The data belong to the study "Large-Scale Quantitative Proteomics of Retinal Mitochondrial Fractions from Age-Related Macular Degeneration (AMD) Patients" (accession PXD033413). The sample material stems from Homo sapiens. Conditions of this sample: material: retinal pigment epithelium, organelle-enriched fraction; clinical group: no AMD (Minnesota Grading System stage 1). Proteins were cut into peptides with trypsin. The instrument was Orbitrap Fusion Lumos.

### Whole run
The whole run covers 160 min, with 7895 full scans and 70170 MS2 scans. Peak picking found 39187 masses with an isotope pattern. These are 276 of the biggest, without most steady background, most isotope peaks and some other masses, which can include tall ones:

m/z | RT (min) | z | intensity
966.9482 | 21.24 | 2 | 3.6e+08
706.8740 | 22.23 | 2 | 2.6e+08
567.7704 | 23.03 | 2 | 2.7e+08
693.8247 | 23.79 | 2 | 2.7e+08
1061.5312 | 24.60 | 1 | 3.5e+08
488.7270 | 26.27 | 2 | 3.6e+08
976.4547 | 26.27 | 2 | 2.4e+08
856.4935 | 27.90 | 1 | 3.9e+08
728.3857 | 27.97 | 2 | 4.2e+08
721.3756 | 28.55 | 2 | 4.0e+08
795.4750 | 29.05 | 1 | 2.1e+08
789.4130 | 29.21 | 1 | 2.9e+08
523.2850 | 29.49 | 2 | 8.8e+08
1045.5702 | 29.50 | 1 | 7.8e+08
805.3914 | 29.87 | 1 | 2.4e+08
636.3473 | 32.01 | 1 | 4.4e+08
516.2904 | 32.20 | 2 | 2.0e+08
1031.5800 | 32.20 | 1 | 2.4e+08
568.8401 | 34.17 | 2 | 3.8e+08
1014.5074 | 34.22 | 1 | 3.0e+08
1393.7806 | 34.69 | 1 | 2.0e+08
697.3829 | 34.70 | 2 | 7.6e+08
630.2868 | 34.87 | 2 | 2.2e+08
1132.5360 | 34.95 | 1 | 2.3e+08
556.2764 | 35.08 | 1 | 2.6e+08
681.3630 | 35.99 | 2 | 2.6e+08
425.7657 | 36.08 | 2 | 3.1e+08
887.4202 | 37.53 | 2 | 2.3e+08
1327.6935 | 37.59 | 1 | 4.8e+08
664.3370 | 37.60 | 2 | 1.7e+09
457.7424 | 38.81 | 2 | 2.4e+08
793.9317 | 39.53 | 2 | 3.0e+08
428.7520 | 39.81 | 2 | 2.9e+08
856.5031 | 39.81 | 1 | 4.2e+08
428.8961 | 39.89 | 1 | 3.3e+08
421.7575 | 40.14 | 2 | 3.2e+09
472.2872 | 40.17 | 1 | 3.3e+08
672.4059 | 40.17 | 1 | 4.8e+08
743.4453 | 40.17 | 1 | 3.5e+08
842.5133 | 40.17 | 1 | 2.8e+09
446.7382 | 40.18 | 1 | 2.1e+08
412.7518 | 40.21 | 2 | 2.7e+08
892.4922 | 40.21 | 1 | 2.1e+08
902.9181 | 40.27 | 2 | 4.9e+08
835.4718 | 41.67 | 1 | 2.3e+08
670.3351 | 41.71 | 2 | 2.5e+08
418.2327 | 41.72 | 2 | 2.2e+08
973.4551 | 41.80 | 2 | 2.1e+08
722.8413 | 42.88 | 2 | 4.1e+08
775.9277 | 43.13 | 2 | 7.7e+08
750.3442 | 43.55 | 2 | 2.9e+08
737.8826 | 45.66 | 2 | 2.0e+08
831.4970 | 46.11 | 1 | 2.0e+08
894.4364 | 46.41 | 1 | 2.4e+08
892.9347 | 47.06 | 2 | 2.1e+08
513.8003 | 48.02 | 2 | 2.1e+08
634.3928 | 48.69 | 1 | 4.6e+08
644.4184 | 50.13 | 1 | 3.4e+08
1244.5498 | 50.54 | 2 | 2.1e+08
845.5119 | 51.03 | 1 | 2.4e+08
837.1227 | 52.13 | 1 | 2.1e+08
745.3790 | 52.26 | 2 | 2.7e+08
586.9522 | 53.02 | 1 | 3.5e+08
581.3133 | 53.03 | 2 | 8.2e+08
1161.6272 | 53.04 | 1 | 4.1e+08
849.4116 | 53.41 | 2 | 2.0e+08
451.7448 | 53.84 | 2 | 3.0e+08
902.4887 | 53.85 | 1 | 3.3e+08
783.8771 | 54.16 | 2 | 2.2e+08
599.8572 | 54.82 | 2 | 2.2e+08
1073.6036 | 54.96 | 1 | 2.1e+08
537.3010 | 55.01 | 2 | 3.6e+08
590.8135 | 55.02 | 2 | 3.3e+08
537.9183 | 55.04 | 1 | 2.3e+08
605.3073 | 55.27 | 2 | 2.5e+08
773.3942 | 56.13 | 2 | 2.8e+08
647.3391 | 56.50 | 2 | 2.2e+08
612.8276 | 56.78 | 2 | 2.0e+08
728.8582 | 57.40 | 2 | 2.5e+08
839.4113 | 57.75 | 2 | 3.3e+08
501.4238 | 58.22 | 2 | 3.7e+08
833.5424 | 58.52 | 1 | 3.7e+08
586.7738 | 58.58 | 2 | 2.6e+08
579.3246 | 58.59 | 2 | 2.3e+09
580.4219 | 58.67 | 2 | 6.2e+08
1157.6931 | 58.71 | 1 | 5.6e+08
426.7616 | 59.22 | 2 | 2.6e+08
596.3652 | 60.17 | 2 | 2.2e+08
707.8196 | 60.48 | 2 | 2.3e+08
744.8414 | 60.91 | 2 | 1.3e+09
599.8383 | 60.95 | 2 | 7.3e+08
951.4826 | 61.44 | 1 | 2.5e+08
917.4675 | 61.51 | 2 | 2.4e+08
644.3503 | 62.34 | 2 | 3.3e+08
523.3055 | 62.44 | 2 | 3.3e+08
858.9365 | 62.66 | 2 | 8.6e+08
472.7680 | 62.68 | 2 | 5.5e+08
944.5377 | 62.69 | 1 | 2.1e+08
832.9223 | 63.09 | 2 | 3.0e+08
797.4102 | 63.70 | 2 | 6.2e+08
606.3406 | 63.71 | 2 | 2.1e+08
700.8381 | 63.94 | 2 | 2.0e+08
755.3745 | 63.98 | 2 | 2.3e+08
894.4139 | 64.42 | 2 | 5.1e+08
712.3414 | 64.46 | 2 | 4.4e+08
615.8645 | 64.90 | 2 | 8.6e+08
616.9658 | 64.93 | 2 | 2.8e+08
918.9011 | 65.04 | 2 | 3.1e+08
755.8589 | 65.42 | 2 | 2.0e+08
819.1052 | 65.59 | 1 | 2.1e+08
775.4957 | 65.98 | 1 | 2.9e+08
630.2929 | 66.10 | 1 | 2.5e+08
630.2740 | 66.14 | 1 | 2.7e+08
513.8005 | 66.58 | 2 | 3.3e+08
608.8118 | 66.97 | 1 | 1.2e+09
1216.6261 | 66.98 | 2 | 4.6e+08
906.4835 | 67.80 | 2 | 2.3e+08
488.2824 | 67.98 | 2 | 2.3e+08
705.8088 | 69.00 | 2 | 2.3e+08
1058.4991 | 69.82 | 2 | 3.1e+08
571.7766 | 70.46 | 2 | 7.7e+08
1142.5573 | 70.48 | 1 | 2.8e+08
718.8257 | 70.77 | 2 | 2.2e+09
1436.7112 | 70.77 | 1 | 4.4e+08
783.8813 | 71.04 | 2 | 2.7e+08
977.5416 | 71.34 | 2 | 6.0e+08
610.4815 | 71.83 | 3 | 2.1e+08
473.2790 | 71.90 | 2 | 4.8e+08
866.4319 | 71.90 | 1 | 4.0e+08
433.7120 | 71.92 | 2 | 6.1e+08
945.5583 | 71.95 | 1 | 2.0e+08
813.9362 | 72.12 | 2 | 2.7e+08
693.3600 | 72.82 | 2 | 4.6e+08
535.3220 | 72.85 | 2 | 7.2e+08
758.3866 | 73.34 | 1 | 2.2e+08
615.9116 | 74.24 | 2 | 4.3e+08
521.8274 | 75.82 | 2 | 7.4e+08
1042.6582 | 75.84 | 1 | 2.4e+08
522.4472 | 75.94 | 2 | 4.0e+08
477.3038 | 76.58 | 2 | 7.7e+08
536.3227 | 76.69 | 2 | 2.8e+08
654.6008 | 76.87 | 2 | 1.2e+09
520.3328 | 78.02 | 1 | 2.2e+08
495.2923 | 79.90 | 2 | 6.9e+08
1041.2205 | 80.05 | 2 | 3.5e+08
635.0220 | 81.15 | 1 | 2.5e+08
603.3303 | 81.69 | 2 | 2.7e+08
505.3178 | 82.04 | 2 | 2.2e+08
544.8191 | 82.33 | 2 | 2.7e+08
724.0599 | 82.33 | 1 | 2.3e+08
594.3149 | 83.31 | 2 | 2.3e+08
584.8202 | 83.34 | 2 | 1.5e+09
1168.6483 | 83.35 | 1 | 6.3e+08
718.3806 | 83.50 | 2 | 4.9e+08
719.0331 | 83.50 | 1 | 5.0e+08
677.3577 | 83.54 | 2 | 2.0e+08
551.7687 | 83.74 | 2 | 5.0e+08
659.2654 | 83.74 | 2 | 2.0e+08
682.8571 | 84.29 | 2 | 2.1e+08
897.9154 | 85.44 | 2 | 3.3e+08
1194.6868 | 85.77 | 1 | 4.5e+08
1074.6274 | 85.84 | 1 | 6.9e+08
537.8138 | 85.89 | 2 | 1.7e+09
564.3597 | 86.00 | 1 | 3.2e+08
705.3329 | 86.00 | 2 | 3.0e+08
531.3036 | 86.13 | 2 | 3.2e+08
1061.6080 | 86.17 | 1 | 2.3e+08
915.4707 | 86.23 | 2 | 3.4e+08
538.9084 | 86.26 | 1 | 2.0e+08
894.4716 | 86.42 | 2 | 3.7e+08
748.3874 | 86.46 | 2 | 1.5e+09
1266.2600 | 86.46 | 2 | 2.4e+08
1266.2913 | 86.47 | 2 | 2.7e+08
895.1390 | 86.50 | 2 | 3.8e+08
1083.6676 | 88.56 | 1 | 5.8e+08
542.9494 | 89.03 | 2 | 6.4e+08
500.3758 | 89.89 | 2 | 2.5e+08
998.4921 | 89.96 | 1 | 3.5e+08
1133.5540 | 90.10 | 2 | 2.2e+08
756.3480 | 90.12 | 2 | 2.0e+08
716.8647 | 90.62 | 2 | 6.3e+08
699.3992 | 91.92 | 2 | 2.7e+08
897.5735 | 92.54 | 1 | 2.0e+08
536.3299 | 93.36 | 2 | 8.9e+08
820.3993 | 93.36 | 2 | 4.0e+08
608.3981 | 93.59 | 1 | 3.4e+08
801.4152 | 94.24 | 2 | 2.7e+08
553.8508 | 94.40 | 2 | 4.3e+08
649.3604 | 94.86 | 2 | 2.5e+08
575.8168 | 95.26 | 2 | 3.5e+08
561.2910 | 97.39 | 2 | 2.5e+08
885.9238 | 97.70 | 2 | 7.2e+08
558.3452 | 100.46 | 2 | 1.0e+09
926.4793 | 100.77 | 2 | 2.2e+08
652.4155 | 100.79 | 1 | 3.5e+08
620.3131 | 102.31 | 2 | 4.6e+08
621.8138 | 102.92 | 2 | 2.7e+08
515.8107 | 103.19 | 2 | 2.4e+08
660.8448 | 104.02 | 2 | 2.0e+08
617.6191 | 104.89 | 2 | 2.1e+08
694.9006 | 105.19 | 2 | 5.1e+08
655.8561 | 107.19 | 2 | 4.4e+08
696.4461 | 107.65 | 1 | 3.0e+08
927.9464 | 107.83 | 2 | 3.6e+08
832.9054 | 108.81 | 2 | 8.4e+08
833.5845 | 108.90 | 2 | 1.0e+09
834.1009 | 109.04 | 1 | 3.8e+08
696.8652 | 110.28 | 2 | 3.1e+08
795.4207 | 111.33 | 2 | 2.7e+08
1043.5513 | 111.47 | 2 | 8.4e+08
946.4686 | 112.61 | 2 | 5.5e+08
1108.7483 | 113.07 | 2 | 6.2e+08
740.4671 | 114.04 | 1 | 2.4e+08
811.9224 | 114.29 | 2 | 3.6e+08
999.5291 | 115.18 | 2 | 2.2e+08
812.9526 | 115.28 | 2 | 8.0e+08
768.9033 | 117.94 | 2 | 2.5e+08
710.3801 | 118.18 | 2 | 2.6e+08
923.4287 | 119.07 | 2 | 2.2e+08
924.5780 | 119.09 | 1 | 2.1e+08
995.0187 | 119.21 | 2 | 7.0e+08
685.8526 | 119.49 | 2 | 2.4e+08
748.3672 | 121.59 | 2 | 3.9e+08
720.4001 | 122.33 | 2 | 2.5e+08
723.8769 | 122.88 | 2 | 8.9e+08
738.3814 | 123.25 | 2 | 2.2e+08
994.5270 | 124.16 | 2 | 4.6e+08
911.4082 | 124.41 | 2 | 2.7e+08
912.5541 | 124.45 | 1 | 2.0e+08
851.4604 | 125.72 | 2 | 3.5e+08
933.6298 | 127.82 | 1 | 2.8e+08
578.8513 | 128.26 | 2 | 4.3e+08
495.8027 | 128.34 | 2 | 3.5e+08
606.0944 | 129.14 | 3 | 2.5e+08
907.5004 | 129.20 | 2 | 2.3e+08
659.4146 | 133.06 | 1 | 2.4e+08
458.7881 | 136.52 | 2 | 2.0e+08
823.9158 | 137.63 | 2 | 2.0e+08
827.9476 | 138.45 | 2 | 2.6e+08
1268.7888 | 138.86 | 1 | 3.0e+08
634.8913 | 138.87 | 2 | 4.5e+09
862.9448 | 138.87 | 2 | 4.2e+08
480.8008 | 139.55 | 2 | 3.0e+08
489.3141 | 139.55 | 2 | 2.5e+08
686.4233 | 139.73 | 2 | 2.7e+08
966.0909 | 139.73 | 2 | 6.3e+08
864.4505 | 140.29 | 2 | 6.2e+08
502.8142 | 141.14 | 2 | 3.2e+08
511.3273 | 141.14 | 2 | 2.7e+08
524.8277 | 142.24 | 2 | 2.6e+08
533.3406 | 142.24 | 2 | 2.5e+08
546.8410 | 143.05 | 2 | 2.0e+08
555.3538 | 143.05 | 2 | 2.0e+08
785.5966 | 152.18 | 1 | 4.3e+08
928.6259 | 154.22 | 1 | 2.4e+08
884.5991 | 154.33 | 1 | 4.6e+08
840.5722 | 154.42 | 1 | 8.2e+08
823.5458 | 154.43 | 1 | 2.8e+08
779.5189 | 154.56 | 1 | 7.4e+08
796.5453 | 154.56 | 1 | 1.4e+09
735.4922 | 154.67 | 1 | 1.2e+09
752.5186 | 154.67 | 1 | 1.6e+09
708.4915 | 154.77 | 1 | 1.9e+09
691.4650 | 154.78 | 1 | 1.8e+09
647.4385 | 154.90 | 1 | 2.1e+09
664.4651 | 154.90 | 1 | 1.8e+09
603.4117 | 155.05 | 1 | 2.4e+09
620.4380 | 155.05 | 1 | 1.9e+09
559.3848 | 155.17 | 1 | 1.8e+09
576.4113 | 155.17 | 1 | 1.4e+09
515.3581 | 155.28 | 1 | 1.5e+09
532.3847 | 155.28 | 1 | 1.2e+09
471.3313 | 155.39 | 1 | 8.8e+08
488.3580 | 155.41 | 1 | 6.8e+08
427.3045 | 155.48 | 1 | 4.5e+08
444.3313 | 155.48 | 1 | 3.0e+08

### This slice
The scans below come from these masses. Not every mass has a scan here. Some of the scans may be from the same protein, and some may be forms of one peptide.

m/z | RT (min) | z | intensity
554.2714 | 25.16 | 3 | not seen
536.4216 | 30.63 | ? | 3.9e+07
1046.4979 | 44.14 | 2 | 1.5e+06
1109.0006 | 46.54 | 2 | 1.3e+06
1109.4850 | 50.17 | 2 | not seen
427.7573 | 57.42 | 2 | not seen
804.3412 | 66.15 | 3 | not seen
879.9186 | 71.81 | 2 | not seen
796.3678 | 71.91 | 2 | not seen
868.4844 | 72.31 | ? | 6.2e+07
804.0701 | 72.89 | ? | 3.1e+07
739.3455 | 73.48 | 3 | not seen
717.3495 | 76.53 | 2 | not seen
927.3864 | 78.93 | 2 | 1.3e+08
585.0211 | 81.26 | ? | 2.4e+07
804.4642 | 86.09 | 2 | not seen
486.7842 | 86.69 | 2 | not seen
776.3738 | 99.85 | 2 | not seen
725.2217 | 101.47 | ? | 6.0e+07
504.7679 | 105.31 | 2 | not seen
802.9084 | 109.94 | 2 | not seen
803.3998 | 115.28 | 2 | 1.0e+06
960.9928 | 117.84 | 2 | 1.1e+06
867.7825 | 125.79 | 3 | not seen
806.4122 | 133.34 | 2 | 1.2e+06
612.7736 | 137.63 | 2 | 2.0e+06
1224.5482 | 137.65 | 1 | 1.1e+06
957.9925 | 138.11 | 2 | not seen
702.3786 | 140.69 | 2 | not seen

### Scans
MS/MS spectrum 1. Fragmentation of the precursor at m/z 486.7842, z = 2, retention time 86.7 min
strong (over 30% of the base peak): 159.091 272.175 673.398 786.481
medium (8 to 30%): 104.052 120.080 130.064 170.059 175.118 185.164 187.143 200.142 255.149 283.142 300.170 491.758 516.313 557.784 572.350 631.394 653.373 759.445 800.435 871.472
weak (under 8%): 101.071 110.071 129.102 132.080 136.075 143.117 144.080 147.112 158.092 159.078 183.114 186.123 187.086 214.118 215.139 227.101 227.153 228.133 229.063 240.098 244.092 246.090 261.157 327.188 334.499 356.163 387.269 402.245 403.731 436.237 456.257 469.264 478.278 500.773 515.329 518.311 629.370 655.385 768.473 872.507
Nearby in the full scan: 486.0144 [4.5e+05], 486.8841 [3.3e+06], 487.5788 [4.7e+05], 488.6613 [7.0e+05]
Fragment assignments:
175.118,y1
402.245,y3
515.329,y4
572.350,y5
673.398,y6
786.481,y7
300.170,b2
158.092,y1-NH3
655.385,y6-H2O
768.473,y7-H2O
272.175,a2
159.078,TG internal
187.143,LT-CO internal
215.139,LT internal
228.133,LN internal
159.091,imm(W)
Peptide candidates:
1. WLTGLNLR (almost certain)
Protein: Chondroadherin-like protein (CHADL, Q6NUI6)
Likely co-fragmented peptide: MNVDQAFHELVR [z=3] - b2 246.090, y3 387.269, y4 516.313, y5 653.373, y6 800.435, y7 871.472

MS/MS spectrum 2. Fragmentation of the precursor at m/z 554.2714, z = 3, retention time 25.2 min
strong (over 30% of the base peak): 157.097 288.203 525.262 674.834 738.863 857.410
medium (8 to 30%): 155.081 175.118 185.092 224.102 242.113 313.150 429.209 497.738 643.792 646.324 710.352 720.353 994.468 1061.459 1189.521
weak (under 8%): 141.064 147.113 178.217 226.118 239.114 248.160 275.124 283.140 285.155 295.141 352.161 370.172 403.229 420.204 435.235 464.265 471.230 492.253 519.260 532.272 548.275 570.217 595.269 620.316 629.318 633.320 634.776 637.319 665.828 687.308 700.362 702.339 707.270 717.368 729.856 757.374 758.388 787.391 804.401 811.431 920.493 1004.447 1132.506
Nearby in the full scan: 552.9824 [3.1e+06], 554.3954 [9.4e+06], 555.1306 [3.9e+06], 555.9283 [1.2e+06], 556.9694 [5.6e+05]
Fragment assignments:
175.118,y1
288.203,y2
403.229,y3
532.272,y4
633.320,y5
720.353,y6
857.410,y7
429.209,y7^2+
994.468,y8
497.738,y8^2+
646.324,y11^2+
674.834,y12^2+
710.352,y13^2+
738.863,y14^2+
787.391,y15^2+
525.262,y15^3+
185.092,b2
242.113,b3
313.150,b4
370.172,b5
804.401,b9
471.230,b10^2+
687.308,b14^2+
702.339,y6-H2O
420.204,y7-H2O^2+
637.319,y11-H2O^2+
665.828,y12-H2O^2+
729.856,y14-H2O^2+
224.102,b3-H2O
295.141,b4-H2O
352.161,b5-H2O
157.097,a2
285.155,a4
548.275,precursor-H2O^3+
155.081,PG internal
226.118,PGA internal
275.124,HH internal
283.140,PGAG internal
435.235,PSLH internal
Peptide candidates:
1. SPGAGPSLHHSTEDLR (almost certain)
Protein: Electrogenic sodium bicarbonate cotransporter 4 (SLC4A5, Q9BY07)

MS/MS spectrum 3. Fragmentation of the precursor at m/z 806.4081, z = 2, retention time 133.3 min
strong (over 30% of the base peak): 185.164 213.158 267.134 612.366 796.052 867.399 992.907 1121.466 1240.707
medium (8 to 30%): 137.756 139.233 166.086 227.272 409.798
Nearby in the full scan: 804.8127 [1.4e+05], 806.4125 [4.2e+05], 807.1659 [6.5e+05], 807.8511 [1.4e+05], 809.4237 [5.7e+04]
Fragment assignments:
166.086,y1
267.134,y2
213.158,b2
612.366,b7
185.164,a2
Peptide candidates:
1. VIVTGAAPMSTSVMTF (highly likely)
Protein: Long-chain-fatty-acid--CoA ligase 5 (ACSL5, Q9ULC5)

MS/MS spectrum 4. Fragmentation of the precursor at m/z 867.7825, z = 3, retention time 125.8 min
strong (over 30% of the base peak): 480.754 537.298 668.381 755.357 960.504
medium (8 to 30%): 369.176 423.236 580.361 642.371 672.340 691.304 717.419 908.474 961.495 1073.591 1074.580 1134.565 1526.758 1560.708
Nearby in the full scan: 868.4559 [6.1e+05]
Fragment assignments: nothing assigned
Peptide candidates: no confident match

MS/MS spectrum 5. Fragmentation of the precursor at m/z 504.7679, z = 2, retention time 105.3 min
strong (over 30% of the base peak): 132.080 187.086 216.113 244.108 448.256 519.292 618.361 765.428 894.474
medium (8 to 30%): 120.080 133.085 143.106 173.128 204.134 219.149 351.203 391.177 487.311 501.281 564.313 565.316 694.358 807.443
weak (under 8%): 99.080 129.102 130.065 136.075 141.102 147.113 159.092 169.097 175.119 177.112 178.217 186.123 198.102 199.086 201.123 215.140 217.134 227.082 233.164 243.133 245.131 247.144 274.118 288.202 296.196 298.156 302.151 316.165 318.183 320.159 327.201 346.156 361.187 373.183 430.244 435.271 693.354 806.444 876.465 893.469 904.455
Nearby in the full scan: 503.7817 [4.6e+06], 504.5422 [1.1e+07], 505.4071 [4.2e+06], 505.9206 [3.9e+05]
Fragment assignments:
147.113,y1
204.134,y2
351.203,y3
448.256,y4
519.292,y5
618.361,y6
765.428,y7
244.108,b2
391.177,b3
129.102,y1-H2O
186.123,y2-H2O
430.244,y4-H2O
216.113,a2
141.102,AP-CO internal
169.097,AP internal
219.149,FV-CO internal
247.144,FV internal
302.151,PFG internal
316.165,APF internal
318.183,FVA internal
120.080,imm(F)
159.092,imm(W)
Peptide candidates:
1. GWFVAPFGK (almost certain)
Protein: Electrogenic sodium bicarbonate cotransporter 4 (SLC4A5, Q9BY07)
Likely co-fragmented peptide: LSLEEFIR [z=2] - y1 175.119, b2 201.123, y2 288.202, y3 435.271, y4 564.313, y5 693.354, y6 806.444, y7 893.469

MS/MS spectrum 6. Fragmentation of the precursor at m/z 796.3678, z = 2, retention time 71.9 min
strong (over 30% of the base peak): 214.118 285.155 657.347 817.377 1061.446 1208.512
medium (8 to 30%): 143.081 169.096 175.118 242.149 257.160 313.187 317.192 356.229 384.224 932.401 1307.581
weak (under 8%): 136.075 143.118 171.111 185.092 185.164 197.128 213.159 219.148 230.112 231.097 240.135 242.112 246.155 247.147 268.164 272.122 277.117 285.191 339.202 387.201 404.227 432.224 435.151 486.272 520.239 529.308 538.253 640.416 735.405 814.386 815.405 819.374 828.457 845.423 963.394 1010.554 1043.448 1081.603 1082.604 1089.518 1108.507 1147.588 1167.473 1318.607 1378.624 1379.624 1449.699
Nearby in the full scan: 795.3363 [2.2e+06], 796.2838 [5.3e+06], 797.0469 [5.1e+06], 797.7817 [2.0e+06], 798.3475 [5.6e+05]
Fragment assignments:
175.118,y1
246.155,y2
317.192,y3
657.347,y6
817.377,y7
932.401,y8
1061.446,y9
1208.512,y10
1307.581,y11
1378.624,y12
143.081,b2
214.118,b3
285.155,b4
384.224,b5
257.160,a4
356.229,a5
143.118,AV-CO internal
171.111,AV internal
242.149,AAV internal
277.117,FE internal
313.187,AAAV internal
1379.624,y12 M+1
Peptide candidates:
1. AAAAVFEDC[Carbamidomethyl]PGWAAR (almost certain)
Protein: Chondroadherin-like protein (CHADL, Q6NUI6)

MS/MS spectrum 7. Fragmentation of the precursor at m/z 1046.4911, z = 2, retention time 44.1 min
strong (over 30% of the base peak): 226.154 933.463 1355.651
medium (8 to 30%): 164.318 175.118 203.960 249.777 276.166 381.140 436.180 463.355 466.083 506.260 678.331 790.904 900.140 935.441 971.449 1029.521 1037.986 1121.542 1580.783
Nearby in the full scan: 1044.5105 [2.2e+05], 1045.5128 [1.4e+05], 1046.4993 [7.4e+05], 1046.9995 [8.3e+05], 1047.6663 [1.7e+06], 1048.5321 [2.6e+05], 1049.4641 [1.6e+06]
Fragment assignments:
175.118,y1
276.166,y2
506.260,y4
935.441,y8
1121.542,y10
1355.651,y12
678.331,y12^2+
790.904,y14^2+
933.463,y17^2+
381.140,b4
1037.986,precursor-NH3^2+
226.154,PK internal
Peptide candidates:
1. [Gln->pyro-Glu]-QDGPMPKPHSVSLNDTETR (almost certain)
Protein: Vesicle-associated membrane protein-associated protein A (VAPA, Q9P0L0)

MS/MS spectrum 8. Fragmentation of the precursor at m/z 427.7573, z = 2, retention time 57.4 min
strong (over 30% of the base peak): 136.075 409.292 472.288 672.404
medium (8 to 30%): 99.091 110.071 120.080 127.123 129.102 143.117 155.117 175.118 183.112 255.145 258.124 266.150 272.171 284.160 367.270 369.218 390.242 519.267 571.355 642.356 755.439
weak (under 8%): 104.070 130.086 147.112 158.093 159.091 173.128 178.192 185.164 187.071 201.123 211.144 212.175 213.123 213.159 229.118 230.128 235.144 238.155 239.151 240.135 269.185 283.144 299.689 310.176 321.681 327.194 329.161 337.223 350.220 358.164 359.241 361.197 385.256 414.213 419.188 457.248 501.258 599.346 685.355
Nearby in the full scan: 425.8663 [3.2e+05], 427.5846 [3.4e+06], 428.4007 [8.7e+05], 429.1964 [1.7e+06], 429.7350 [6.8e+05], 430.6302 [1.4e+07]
Fragment assignments:
175.118,y1
385.256,y3
642.356,y5
321.681,y5^2+
755.439,y6
213.159,b2
158.093,y1-NH3
369.218,y6-H2O^2+
185.164,a2
Peptide candidates:
1. VIEQPIR (less likely)
Protein: Symplekin (SYMPK, Q92797), if the peptide is right

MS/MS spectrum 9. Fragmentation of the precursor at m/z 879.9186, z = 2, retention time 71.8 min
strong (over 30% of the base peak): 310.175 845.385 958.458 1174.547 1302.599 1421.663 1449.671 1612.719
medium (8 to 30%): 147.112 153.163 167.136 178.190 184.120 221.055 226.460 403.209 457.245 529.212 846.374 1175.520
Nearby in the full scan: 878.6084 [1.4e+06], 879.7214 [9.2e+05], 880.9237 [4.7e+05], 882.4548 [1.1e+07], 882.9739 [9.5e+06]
Fragment assignments:
147.112,y1
310.175,y2
457.245,y3
845.385,b7
958.458,b8
1174.547,b10
1302.599,b11
1449.671,b12
1612.719,b13
529.212,b4-NH3
1421.663,a12
Peptide candidates:
1. MREELGELSEQFYK (highly likely)
Protein: Lon protease homolog 2, peroxisomal (LONP2, Q86WA8)

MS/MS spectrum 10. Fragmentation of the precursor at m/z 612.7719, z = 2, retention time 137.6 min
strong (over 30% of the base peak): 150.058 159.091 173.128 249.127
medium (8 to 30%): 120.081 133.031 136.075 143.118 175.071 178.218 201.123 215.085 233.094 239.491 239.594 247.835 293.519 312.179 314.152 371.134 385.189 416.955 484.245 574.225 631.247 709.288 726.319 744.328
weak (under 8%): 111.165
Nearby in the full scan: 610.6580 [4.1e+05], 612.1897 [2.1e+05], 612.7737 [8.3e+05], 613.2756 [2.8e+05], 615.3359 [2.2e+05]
Fragment assignments:
150.058,y1
249.127,y2
574.225,b5
631.247,b6
744.328,b7
371.134,b3-H2O
726.319,b7-H2O
175.071,a2
173.128,TV-CO internal
201.123,TV internal
215.085,MT-H2O internal
233.094,MT internal
159.091,imm(W)
Peptide candidates:
1. DSWNAGIMTVM (almost certain)
Protein: MICOS complex subunit MIC13 (MICOS13, Q5XKP0)

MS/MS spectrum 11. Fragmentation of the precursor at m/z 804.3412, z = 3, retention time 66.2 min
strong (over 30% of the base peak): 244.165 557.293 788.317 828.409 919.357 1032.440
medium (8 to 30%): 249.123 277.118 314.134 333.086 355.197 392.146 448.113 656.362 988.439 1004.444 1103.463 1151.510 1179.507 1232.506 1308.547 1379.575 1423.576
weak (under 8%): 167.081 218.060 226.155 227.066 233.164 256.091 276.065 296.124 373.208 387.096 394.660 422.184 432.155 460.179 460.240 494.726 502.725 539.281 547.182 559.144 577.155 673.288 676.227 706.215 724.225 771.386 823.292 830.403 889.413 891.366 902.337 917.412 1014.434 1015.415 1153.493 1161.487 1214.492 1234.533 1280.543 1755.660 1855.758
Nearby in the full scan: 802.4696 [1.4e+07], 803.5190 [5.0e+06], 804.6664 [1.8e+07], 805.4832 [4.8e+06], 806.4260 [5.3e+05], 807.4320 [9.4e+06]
Fragment assignments:
244.165,y2
373.208,y3
460.240,y4
557.293,y5
656.362,y6
771.386,y7
828.409,y8
988.439,y9
494.726,y9^2+
1103.463,y10
1232.506,y11
1379.575,y12
673.288,b6
788.317,b7
394.660,b7^2+
919.357,b8
460.179,b8^2+
1032.440,b9
1179.507,b10
1308.547,b11
1423.576,b12
1755.660,b15
226.155,y2-H2O
355.197,y3-H2O
539.281,y5-H2O
1214.492,y11-H2O
256.091,b3-H2O
902.337,b8-NH3
1014.434,b9-H2O
1015.415,b9-NH3
1161.487,b10-H2O
891.366,a8
1004.444,a9
1151.510,a10
218.060,C[Carbamidomethyl]G internal
249.123,FE-CO internal
276.065,DC[Carbamidomethyl] internal
277.118,FE internal
296.124,PSE-H2O internal
314.134,PSE internal
333.086,DC[Carbamidomethyl]G internal
392.146,FED internal
432.155,C[Carbamidomethyl]GDV internal
448.113,DC[Carbamidomethyl]GD internal
Peptide candidates:
1. DSAQRDDMIFEDC[Carbamidomethyl]GDVPSEPK (almost certain)
Protein: Sodium/potassium-transporting ATPase subunit beta-1 (ATP1B1, P05026)

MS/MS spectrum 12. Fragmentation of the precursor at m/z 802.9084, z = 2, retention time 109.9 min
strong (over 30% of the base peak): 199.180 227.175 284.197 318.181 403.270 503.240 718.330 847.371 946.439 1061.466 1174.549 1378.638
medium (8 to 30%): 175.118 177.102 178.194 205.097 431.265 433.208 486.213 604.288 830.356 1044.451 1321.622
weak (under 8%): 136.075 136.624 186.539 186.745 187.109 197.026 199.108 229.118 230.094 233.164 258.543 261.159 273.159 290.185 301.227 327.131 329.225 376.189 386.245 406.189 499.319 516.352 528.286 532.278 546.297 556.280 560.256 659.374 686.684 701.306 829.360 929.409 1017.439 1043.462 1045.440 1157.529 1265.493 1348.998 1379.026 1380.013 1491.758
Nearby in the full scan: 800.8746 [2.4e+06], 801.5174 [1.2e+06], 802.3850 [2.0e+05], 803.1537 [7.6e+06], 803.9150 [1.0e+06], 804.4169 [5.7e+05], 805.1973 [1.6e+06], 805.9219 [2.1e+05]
Fragment assignments:
175.118,y1
406.189,y3
503.240,y4
604.288,y5
718.330,y6
847.371,y7
946.439,y8
1061.466,y9
1174.549,y10
1321.622,y11
1378.638,y12
227.175,b2
284.197,b3
431.265,b4
659.374,b6
486.213,y4-NH3
701.306,y6-NH3
829.360,y7-H2O
929.409,y8-NH3
1043.462,y9-H2O
1044.451,y9-NH3
1157.529,y10-NH3
199.180,a2
403.270,a4
177.102,GF-CO internal
199.108,TP internal
205.097,GF internal
229.118,LD internal
233.164,FL-CO internal
261.159,FL internal
318.181,LGF internal
376.189,FLD internal
433.208,GFLD internal
Peptide candidates:
1. LLGFLDVENTPC[Carbamidomethyl]AR (almost certain)
Protein: Cytochrome c oxidase assembly protein COX20, mitochondrial (COX20, Q5RI15)

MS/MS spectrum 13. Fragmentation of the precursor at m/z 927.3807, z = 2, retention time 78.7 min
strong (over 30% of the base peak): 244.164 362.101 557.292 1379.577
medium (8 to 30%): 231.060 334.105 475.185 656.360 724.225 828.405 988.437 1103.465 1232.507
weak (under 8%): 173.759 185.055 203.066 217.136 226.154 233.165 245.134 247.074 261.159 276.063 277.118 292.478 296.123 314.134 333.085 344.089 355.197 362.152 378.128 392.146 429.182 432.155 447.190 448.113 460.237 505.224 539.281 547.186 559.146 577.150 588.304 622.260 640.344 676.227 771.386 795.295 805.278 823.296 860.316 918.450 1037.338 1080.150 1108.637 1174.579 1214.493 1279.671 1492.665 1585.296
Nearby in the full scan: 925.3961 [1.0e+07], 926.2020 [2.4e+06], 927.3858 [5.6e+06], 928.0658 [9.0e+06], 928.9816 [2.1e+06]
Against scan 11, the neutral mass is about 557.25 Da lighter. The peaks in common include that scan's y5, y6, y7, y8, y9, y10, y11 and y12. Shifted by that mass: scan 11's b7 to 231.060 (b2 here), b8 to 362.101 (b3 here), b9 to 475.185 (b4 here).
Fragment assignments:
244.164,y2
460.237,y4
557.292,y5
656.360,y6
771.386,y7
828.405,y8
988.437,y9
1103.465,y10
1232.507,y11
1379.577,y12
1492.665,y13
231.060,b2
362.101,b3
475.185,b4
226.154,y2-H2O
355.197,y3-H2O
539.281,y5-H2O
1214.493,y11-H2O
344.089,b3-H2O
203.066,a2
334.105,a3
447.190,a4
233.165,IF-CO internal
247.074,DM internal
261.159,IF internal
276.063,DC[Carbamidomethyl] internal
277.118,FE internal
296.123,PSE-H2O internal
314.134,PSE internal
333.085,DC[Carbamidomethyl]G internal
392.146,FED internal
432.155,C[Carbamidomethyl]GDV internal
448.113,DC[Carbamidomethyl]GD internal
Peptide candidates:
1. DDMIFEDC[Carbamidomethyl]GDVPSEPK (almost certain)
Protein: Sodium/potassium-transporting ATPase subunit beta-1 (ATP1B1, P05026)

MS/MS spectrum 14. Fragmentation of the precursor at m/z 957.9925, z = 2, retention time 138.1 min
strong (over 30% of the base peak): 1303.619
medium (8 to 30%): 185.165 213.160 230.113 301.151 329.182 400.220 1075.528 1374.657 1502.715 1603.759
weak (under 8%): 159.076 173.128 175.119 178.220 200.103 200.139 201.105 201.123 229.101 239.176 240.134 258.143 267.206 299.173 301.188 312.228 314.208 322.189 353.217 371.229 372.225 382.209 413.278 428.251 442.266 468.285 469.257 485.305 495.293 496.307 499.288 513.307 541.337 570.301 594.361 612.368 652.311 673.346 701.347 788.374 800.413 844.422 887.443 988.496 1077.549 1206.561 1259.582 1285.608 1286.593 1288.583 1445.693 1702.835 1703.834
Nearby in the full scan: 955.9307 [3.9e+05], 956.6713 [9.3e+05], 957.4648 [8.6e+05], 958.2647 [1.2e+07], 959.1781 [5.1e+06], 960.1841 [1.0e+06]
Compared with scan 3, the neutral mass is about 303.17 Da heavier. Shared peaks include that scan's b2 and b7. Moved by the same mass: that scan's y1 to 469.257 (y3 here), y2 to 570.301 (y4 here).
Fragment assignments:
175.119,y1
322.189,y2
469.257,y3
570.301,y4
701.347,y5
800.413,y6
887.443,y7
988.496,y8
1075.528,y9
1206.561,y10
1303.619,y11
652.311,y11^2+
1374.657,y12
1445.693,y13
1502.715,y14
1603.759,y15
1702.835,y16
213.160,b2
312.228,b3
413.278,b4
541.337,b6
612.368,b7
1285.608,y11-H2O
1286.593,y11-NH3
594.361,b7-H2O
185.165,a2
159.076,TG internal
173.128,VT-CO internal
200.103,GAA internal
201.105,PM-CO internal
201.123,VT internal
229.101,PM internal
230.113,TGA internal
240.134,AAP internal
258.143,VTG internal
301.151,TGAA internal
314.208,IVT internal
329.182,VTGA internal
371.229,IVTG internal
1703.834,y16 M+1
Peptide candidates:
1. VIVTGAAPMSTSVMTFFR (almost certain)
Protein: Long-chain-fatty-acid--CoA ligase 5 (ACSL5, Q9ULC5)

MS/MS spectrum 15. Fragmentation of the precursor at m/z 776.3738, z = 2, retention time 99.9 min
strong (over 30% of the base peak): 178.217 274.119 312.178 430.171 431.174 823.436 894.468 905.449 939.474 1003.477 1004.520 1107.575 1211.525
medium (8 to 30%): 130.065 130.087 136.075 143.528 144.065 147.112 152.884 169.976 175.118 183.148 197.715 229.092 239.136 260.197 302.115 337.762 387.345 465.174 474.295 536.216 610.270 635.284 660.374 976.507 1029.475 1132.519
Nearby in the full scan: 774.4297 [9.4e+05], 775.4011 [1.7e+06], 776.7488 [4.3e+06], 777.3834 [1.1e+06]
Fragment assignments:
147.112,y1
260.197,y2
474.295,y4
660.374,y5
823.436,y6
894.468,y7
1107.575,y9
130.087,y1-NH3
976.507,y8-NH3
465.174,YWD internal
536.216,AYWD internal
136.075,imm(Y)
Peptide candidates:
1. DTNNNVAYWDVLK (almost certain)
Protein: WD repeat-containing protein 48 (WDR48, Q8TAF3)

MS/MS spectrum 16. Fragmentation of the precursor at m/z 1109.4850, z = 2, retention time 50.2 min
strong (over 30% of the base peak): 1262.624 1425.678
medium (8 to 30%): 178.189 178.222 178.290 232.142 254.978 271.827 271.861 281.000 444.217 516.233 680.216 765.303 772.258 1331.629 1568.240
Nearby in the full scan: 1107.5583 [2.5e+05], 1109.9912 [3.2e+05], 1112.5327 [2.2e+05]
Fragment assignments:
232.142,y2
444.217,y4
1262.624,y11
1425.678,y12
Peptide candidates:
1. DMGSC[Carbamidomethyl]EIYPQTIQHNPN[Deamidated]GR (about even)
Protein: Coatomer subunit beta' (COPB2, P35606), if the peptide is right

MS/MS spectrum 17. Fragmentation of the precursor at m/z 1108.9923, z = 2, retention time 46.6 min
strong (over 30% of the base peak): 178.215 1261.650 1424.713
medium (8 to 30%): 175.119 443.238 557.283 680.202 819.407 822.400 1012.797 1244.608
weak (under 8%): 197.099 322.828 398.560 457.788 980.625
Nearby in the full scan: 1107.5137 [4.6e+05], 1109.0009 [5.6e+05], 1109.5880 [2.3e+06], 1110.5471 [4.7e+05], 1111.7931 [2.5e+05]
Fragment assignments:
175.119,y1
443.238,y4
557.283,y5
822.400,y7
1261.650,y11
1424.713,y12
680.202,b6
1244.608,y11-NH3
Peptide candidates:
1. DMGSC[Carbamidomethyl]EIYPQTIQHNPNGR (highly likely)
Protein: Coatomer subunit beta' (COPB2, P35606)

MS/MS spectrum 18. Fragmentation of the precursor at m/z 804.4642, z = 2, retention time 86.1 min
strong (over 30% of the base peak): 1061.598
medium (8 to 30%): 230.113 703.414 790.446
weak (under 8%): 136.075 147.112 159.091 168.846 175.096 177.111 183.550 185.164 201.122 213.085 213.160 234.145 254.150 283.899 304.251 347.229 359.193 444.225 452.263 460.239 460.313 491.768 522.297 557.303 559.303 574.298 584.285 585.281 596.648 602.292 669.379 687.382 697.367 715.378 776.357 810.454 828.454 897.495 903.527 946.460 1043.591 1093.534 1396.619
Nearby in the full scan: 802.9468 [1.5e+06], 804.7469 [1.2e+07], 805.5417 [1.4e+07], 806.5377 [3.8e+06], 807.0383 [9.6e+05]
Fragment assignments:
147.112,y1
234.145,y2
347.229,y3
460.313,y4
790.446,b8
903.527,b9
452.263,b9^2+
574.298,b11^2+
687.382,b13^2+
897.495,y8-NH3
Peptide candidates:
1. ARGPLTPPLDEILSK selected as M+1 (less likely)
Protein: EMILIN-3 (EMILIN3, Q9NT22), if the peptide is right

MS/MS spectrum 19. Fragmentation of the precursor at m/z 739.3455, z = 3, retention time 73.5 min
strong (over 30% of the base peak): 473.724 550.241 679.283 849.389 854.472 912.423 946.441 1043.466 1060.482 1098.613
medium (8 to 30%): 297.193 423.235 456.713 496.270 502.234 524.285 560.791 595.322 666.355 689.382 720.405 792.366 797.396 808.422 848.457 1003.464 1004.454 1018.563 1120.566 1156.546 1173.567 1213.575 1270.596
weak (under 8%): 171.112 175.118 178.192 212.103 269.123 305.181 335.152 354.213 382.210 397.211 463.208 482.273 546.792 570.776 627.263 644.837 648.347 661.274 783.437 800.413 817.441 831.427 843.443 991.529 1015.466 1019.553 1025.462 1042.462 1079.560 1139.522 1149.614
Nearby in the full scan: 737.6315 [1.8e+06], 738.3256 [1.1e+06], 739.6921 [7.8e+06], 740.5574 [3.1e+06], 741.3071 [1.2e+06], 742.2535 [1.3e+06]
Fragment assignments:
175.118,y1
335.152,y2
463.208,y3
550.241,y4
679.283,y5
792.366,y6
849.389,y7
946.441,y8
473.724,y8^2+
1003.464,y9
502.234,y9^2+
1060.482,y10
1173.567,y11
423.235,b4
524.285,b5
595.322,b6
666.355,b7
797.396,b8
912.423,b9
456.713,b9^2+
1043.466,b10
1156.546,b11
1213.575,b12
1270.596,b13
661.274,y5-H2O
648.347,b7-H2O
1025.462,b10-H2O
1015.466,a10
171.112,LG internal
212.103,GGP internal
269.123,GGPG internal
397.211,PGIE internal
Peptide candidates:
1. TAIHTAAMDMLGGPGIESQC[Carbamidomethyl]R (almost certain)
Protein: Hydroxysteroid dehydrogenase-like protein 2 (HSDL2, Q6YN16)
Likely co-fragmented peptide: RLEAELAAHEPAIQGVLDTGK [z=3] - y3 305.181, y7 689.382, b7 783.437, y8 817.441, b8 854.472, b9 991.529, y11 1098.613

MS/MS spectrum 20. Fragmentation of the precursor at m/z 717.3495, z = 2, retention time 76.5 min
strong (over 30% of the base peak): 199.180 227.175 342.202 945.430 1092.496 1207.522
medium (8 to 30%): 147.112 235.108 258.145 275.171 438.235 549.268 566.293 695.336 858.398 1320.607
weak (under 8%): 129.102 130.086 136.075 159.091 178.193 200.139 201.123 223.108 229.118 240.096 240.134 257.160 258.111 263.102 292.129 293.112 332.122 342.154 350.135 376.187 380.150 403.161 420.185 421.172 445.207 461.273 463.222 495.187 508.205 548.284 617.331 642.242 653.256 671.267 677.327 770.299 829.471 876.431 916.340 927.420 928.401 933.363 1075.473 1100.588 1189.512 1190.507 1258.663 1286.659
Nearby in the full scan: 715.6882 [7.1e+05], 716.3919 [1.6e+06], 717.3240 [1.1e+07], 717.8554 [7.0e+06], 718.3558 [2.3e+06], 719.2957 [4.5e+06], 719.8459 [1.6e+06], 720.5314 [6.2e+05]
Fragment assignments:
147.112,y1
275.171,y2
438.235,y3
566.293,y4
695.336,y5
858.398,y6
945.430,y7
1092.496,y8
1207.522,y9
1320.607,y10
227.175,b2
342.202,b3
129.102,y1-H2O
130.086,y1-NH3
257.160,y2-H2O
258.145,y2-NH3
548.284,y4-H2O
549.268,y4-NH3
677.327,y5-H2O
927.420,y7-H2O
928.401,y7-NH3
1075.473,y8-NH3
1189.512,y9-H2O
1190.507,y9-NH3
199.180,a2
201.123,LD-CO internal
229.118,LD internal
235.108,FS internal
263.102,DF internal
292.129,QY internal
293.112,YE internal
332.122,DFS-H2O internal
350.135,DFS internal
376.187,LDF internal
403.161,YEQ-H2O internal
420.185,QYQ internal
421.172,YEQ internal
508.205,SYEQ internal
136.075,imm(Y)
Peptide candidates:
1. LLDFSYEQYQK (almost certain)
Protein: BOS complex subunit NCLN (NCLN, Q969V3)

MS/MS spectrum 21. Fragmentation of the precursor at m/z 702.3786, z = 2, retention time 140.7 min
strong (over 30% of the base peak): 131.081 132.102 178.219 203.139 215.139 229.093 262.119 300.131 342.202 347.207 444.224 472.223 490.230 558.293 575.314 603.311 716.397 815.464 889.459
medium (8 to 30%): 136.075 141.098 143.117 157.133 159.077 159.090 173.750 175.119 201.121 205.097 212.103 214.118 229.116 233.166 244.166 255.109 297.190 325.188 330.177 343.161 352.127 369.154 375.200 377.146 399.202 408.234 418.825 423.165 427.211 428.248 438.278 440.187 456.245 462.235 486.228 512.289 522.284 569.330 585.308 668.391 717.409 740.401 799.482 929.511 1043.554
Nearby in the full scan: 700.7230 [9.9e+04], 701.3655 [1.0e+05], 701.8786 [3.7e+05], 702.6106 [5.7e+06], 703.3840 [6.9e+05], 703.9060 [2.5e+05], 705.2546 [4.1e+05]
Fragment assignments:
132.102,y1
203.139,y2
205.097,b2
262.119,b3
375.200,b4
490.230,b5
603.311,b6
716.397,b7
815.464,b8
929.511,b9
1043.554,b10
472.223,b5-H2O
585.308,b6-H2O
347.207,a4
462.235,a5
575.314,a6
300.131,NNA internal
342.202,IDI internal
343.161,GGID internal
Peptide candidates:
1. FGGIDILVNNASAI (almost certain)
Protein: Hydroxysteroid dehydrogenase-like protein 2 (HSDL2, Q6YN16)

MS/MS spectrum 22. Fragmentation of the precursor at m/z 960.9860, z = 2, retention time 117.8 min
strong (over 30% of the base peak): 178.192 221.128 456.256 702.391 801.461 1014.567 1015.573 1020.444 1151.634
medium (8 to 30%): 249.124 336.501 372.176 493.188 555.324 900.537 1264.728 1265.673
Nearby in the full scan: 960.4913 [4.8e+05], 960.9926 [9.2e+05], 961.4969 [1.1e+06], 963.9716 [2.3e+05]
Fragment assignments: nothing assigned
Peptide candidates: unassigned

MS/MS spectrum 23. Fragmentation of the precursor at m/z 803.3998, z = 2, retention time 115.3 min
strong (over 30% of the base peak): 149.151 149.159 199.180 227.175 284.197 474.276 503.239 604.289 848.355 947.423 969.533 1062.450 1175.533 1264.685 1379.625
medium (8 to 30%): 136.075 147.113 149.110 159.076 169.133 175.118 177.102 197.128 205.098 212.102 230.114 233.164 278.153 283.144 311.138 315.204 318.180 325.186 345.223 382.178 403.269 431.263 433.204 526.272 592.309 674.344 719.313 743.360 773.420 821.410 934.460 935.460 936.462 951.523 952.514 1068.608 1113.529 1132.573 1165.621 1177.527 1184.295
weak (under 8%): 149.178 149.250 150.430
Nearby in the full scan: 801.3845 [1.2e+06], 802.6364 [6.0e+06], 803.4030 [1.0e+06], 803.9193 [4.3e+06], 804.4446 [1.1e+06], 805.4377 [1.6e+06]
Compared with scan 12, this peptide measures about 0.98 Da heavier. Recurring here: scan 12's b2, b3, b4, y1, y4 and y5. Shifted by that mass: scan 12's y6 to 719.313, y7 to 848.355, y8 to 947.423, y9 to 1062.450, y10 to 1175.533.
Fragment assignments:
175.118,y1
503.239,y4
604.289,y5
719.313,y6
848.355,y7
947.423,y8
1062.450,y9
1175.533,y10
1379.625,y12
227.175,b2
284.197,b3
431.263,b4
199.180,a2
403.269,a4
177.102,GF-CO internal
205.098,GF internal
318.180,LGF internal
433.204,GFLD internal
Peptide candidates:
1. LLGFLDVEN[Deamidated]TPC[Carbamidomethyl]AR (almost certain)
Protein: Cytochrome c oxidase assembly protein COX20, mitochondrial (COX20, Q5RI15)

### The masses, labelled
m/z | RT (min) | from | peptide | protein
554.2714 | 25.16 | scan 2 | SPGAGPSLHHSTEDLR | SLC4A5
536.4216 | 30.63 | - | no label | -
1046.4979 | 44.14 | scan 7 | [Gln->pyro-Glu]-QDGPMPKPHSVSLNDTETR | VAPA
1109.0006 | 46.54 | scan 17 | DMGSC[Carbamidomethyl]EIYPQTIQHNPNGR | COPB2
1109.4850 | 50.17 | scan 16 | DMGSC[Carbamidomethyl]EIYPQTIQHNPN[Deamidated]GR (uncertain) | COPB2, if the peptide is right
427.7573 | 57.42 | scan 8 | VIEQPIR (only a guess) | SYMPK, if the peptide is right
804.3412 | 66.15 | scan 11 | DSAQRDDMIFEDC[Carbamidomethyl]GDVPSEPK | ATP1B1
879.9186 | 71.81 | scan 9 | MREELGELSEQFYK | LONP2
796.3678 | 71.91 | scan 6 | AAAAVFEDC[Carbamidomethyl]PGWAAR | CHADL
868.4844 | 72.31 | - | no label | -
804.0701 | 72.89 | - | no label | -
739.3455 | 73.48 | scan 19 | TAIHTAAMDMLGGPGIESQC[Carbamidomethyl]R | HSDL2
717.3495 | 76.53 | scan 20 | LLDFSYEQYQK | NCLN
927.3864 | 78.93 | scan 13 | DDMIFEDC[Carbamidomethyl]GDVPSEPK | ATP1B1
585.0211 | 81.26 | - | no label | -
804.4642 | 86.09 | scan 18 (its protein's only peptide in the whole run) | ARGPLTPPLDEILSK selected as M+1 (only a guess) | EMILIN3, if the peptide is right (rests on one peptide)
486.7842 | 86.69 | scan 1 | WLTGLNLR | CHADL
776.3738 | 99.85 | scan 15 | DTNNNVAYWDVLK | WDR48
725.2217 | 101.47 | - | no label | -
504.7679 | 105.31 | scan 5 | GWFVAPFGK | SLC4A5
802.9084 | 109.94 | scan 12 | LLGFLDVENTPC[Carbamidomethyl]AR | COX20
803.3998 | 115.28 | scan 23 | LLGFLDVEN[Deamidated]TPC[Carbamidomethyl]AR | COX20
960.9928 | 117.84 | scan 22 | no label | -
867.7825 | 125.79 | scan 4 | no label | -
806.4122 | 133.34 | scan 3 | VIVTGAAPMSTSVMTF | ACSL5
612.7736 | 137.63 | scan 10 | DSWNAGIMTVM | MICOS13
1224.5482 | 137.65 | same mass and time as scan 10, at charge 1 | DSWNAGIMTVM | MICOS13
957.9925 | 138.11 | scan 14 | VIVTGAAPMSTSVMTFFR | ACSL5
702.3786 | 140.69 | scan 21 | FGGIDILVNNASAI | HSDL2

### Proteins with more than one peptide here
- Scans 1 and 6: 2 peptides of Chondroadherin-like protein (CHADL, Q6NUI6). These scans cover residues 689-696 and 714-728 of its 762 residues.
- Scans 2 and 5: 2 peptides of Electrogenic sodium bicarbonate cotransporter 4 (SLC4A5, Q9BY07). These scans cover residues 245-260 and 818-826 of its 1137 residues.
- Scans 3 and 14: 2 peptides of Long-chain-fatty-acid--CoA ligase 5 (ACSL5, Q9ULC5). These scans cover residues 415-432 of its 683 residues.
- Scans 11 and 13: 2 peptides of Sodium/potassium-transporting ATPase subunit beta-1 (ATP1B1, P05026). These scans cover residues 114-134 of its 303 residues.
- Scans 19 and 21: 2 peptides of Hydroxysteroid dehydrogenase-like protein 2 (HSDL2, Q6YN16). These scans cover residues 92-105 and 199-219 of its 418 residues.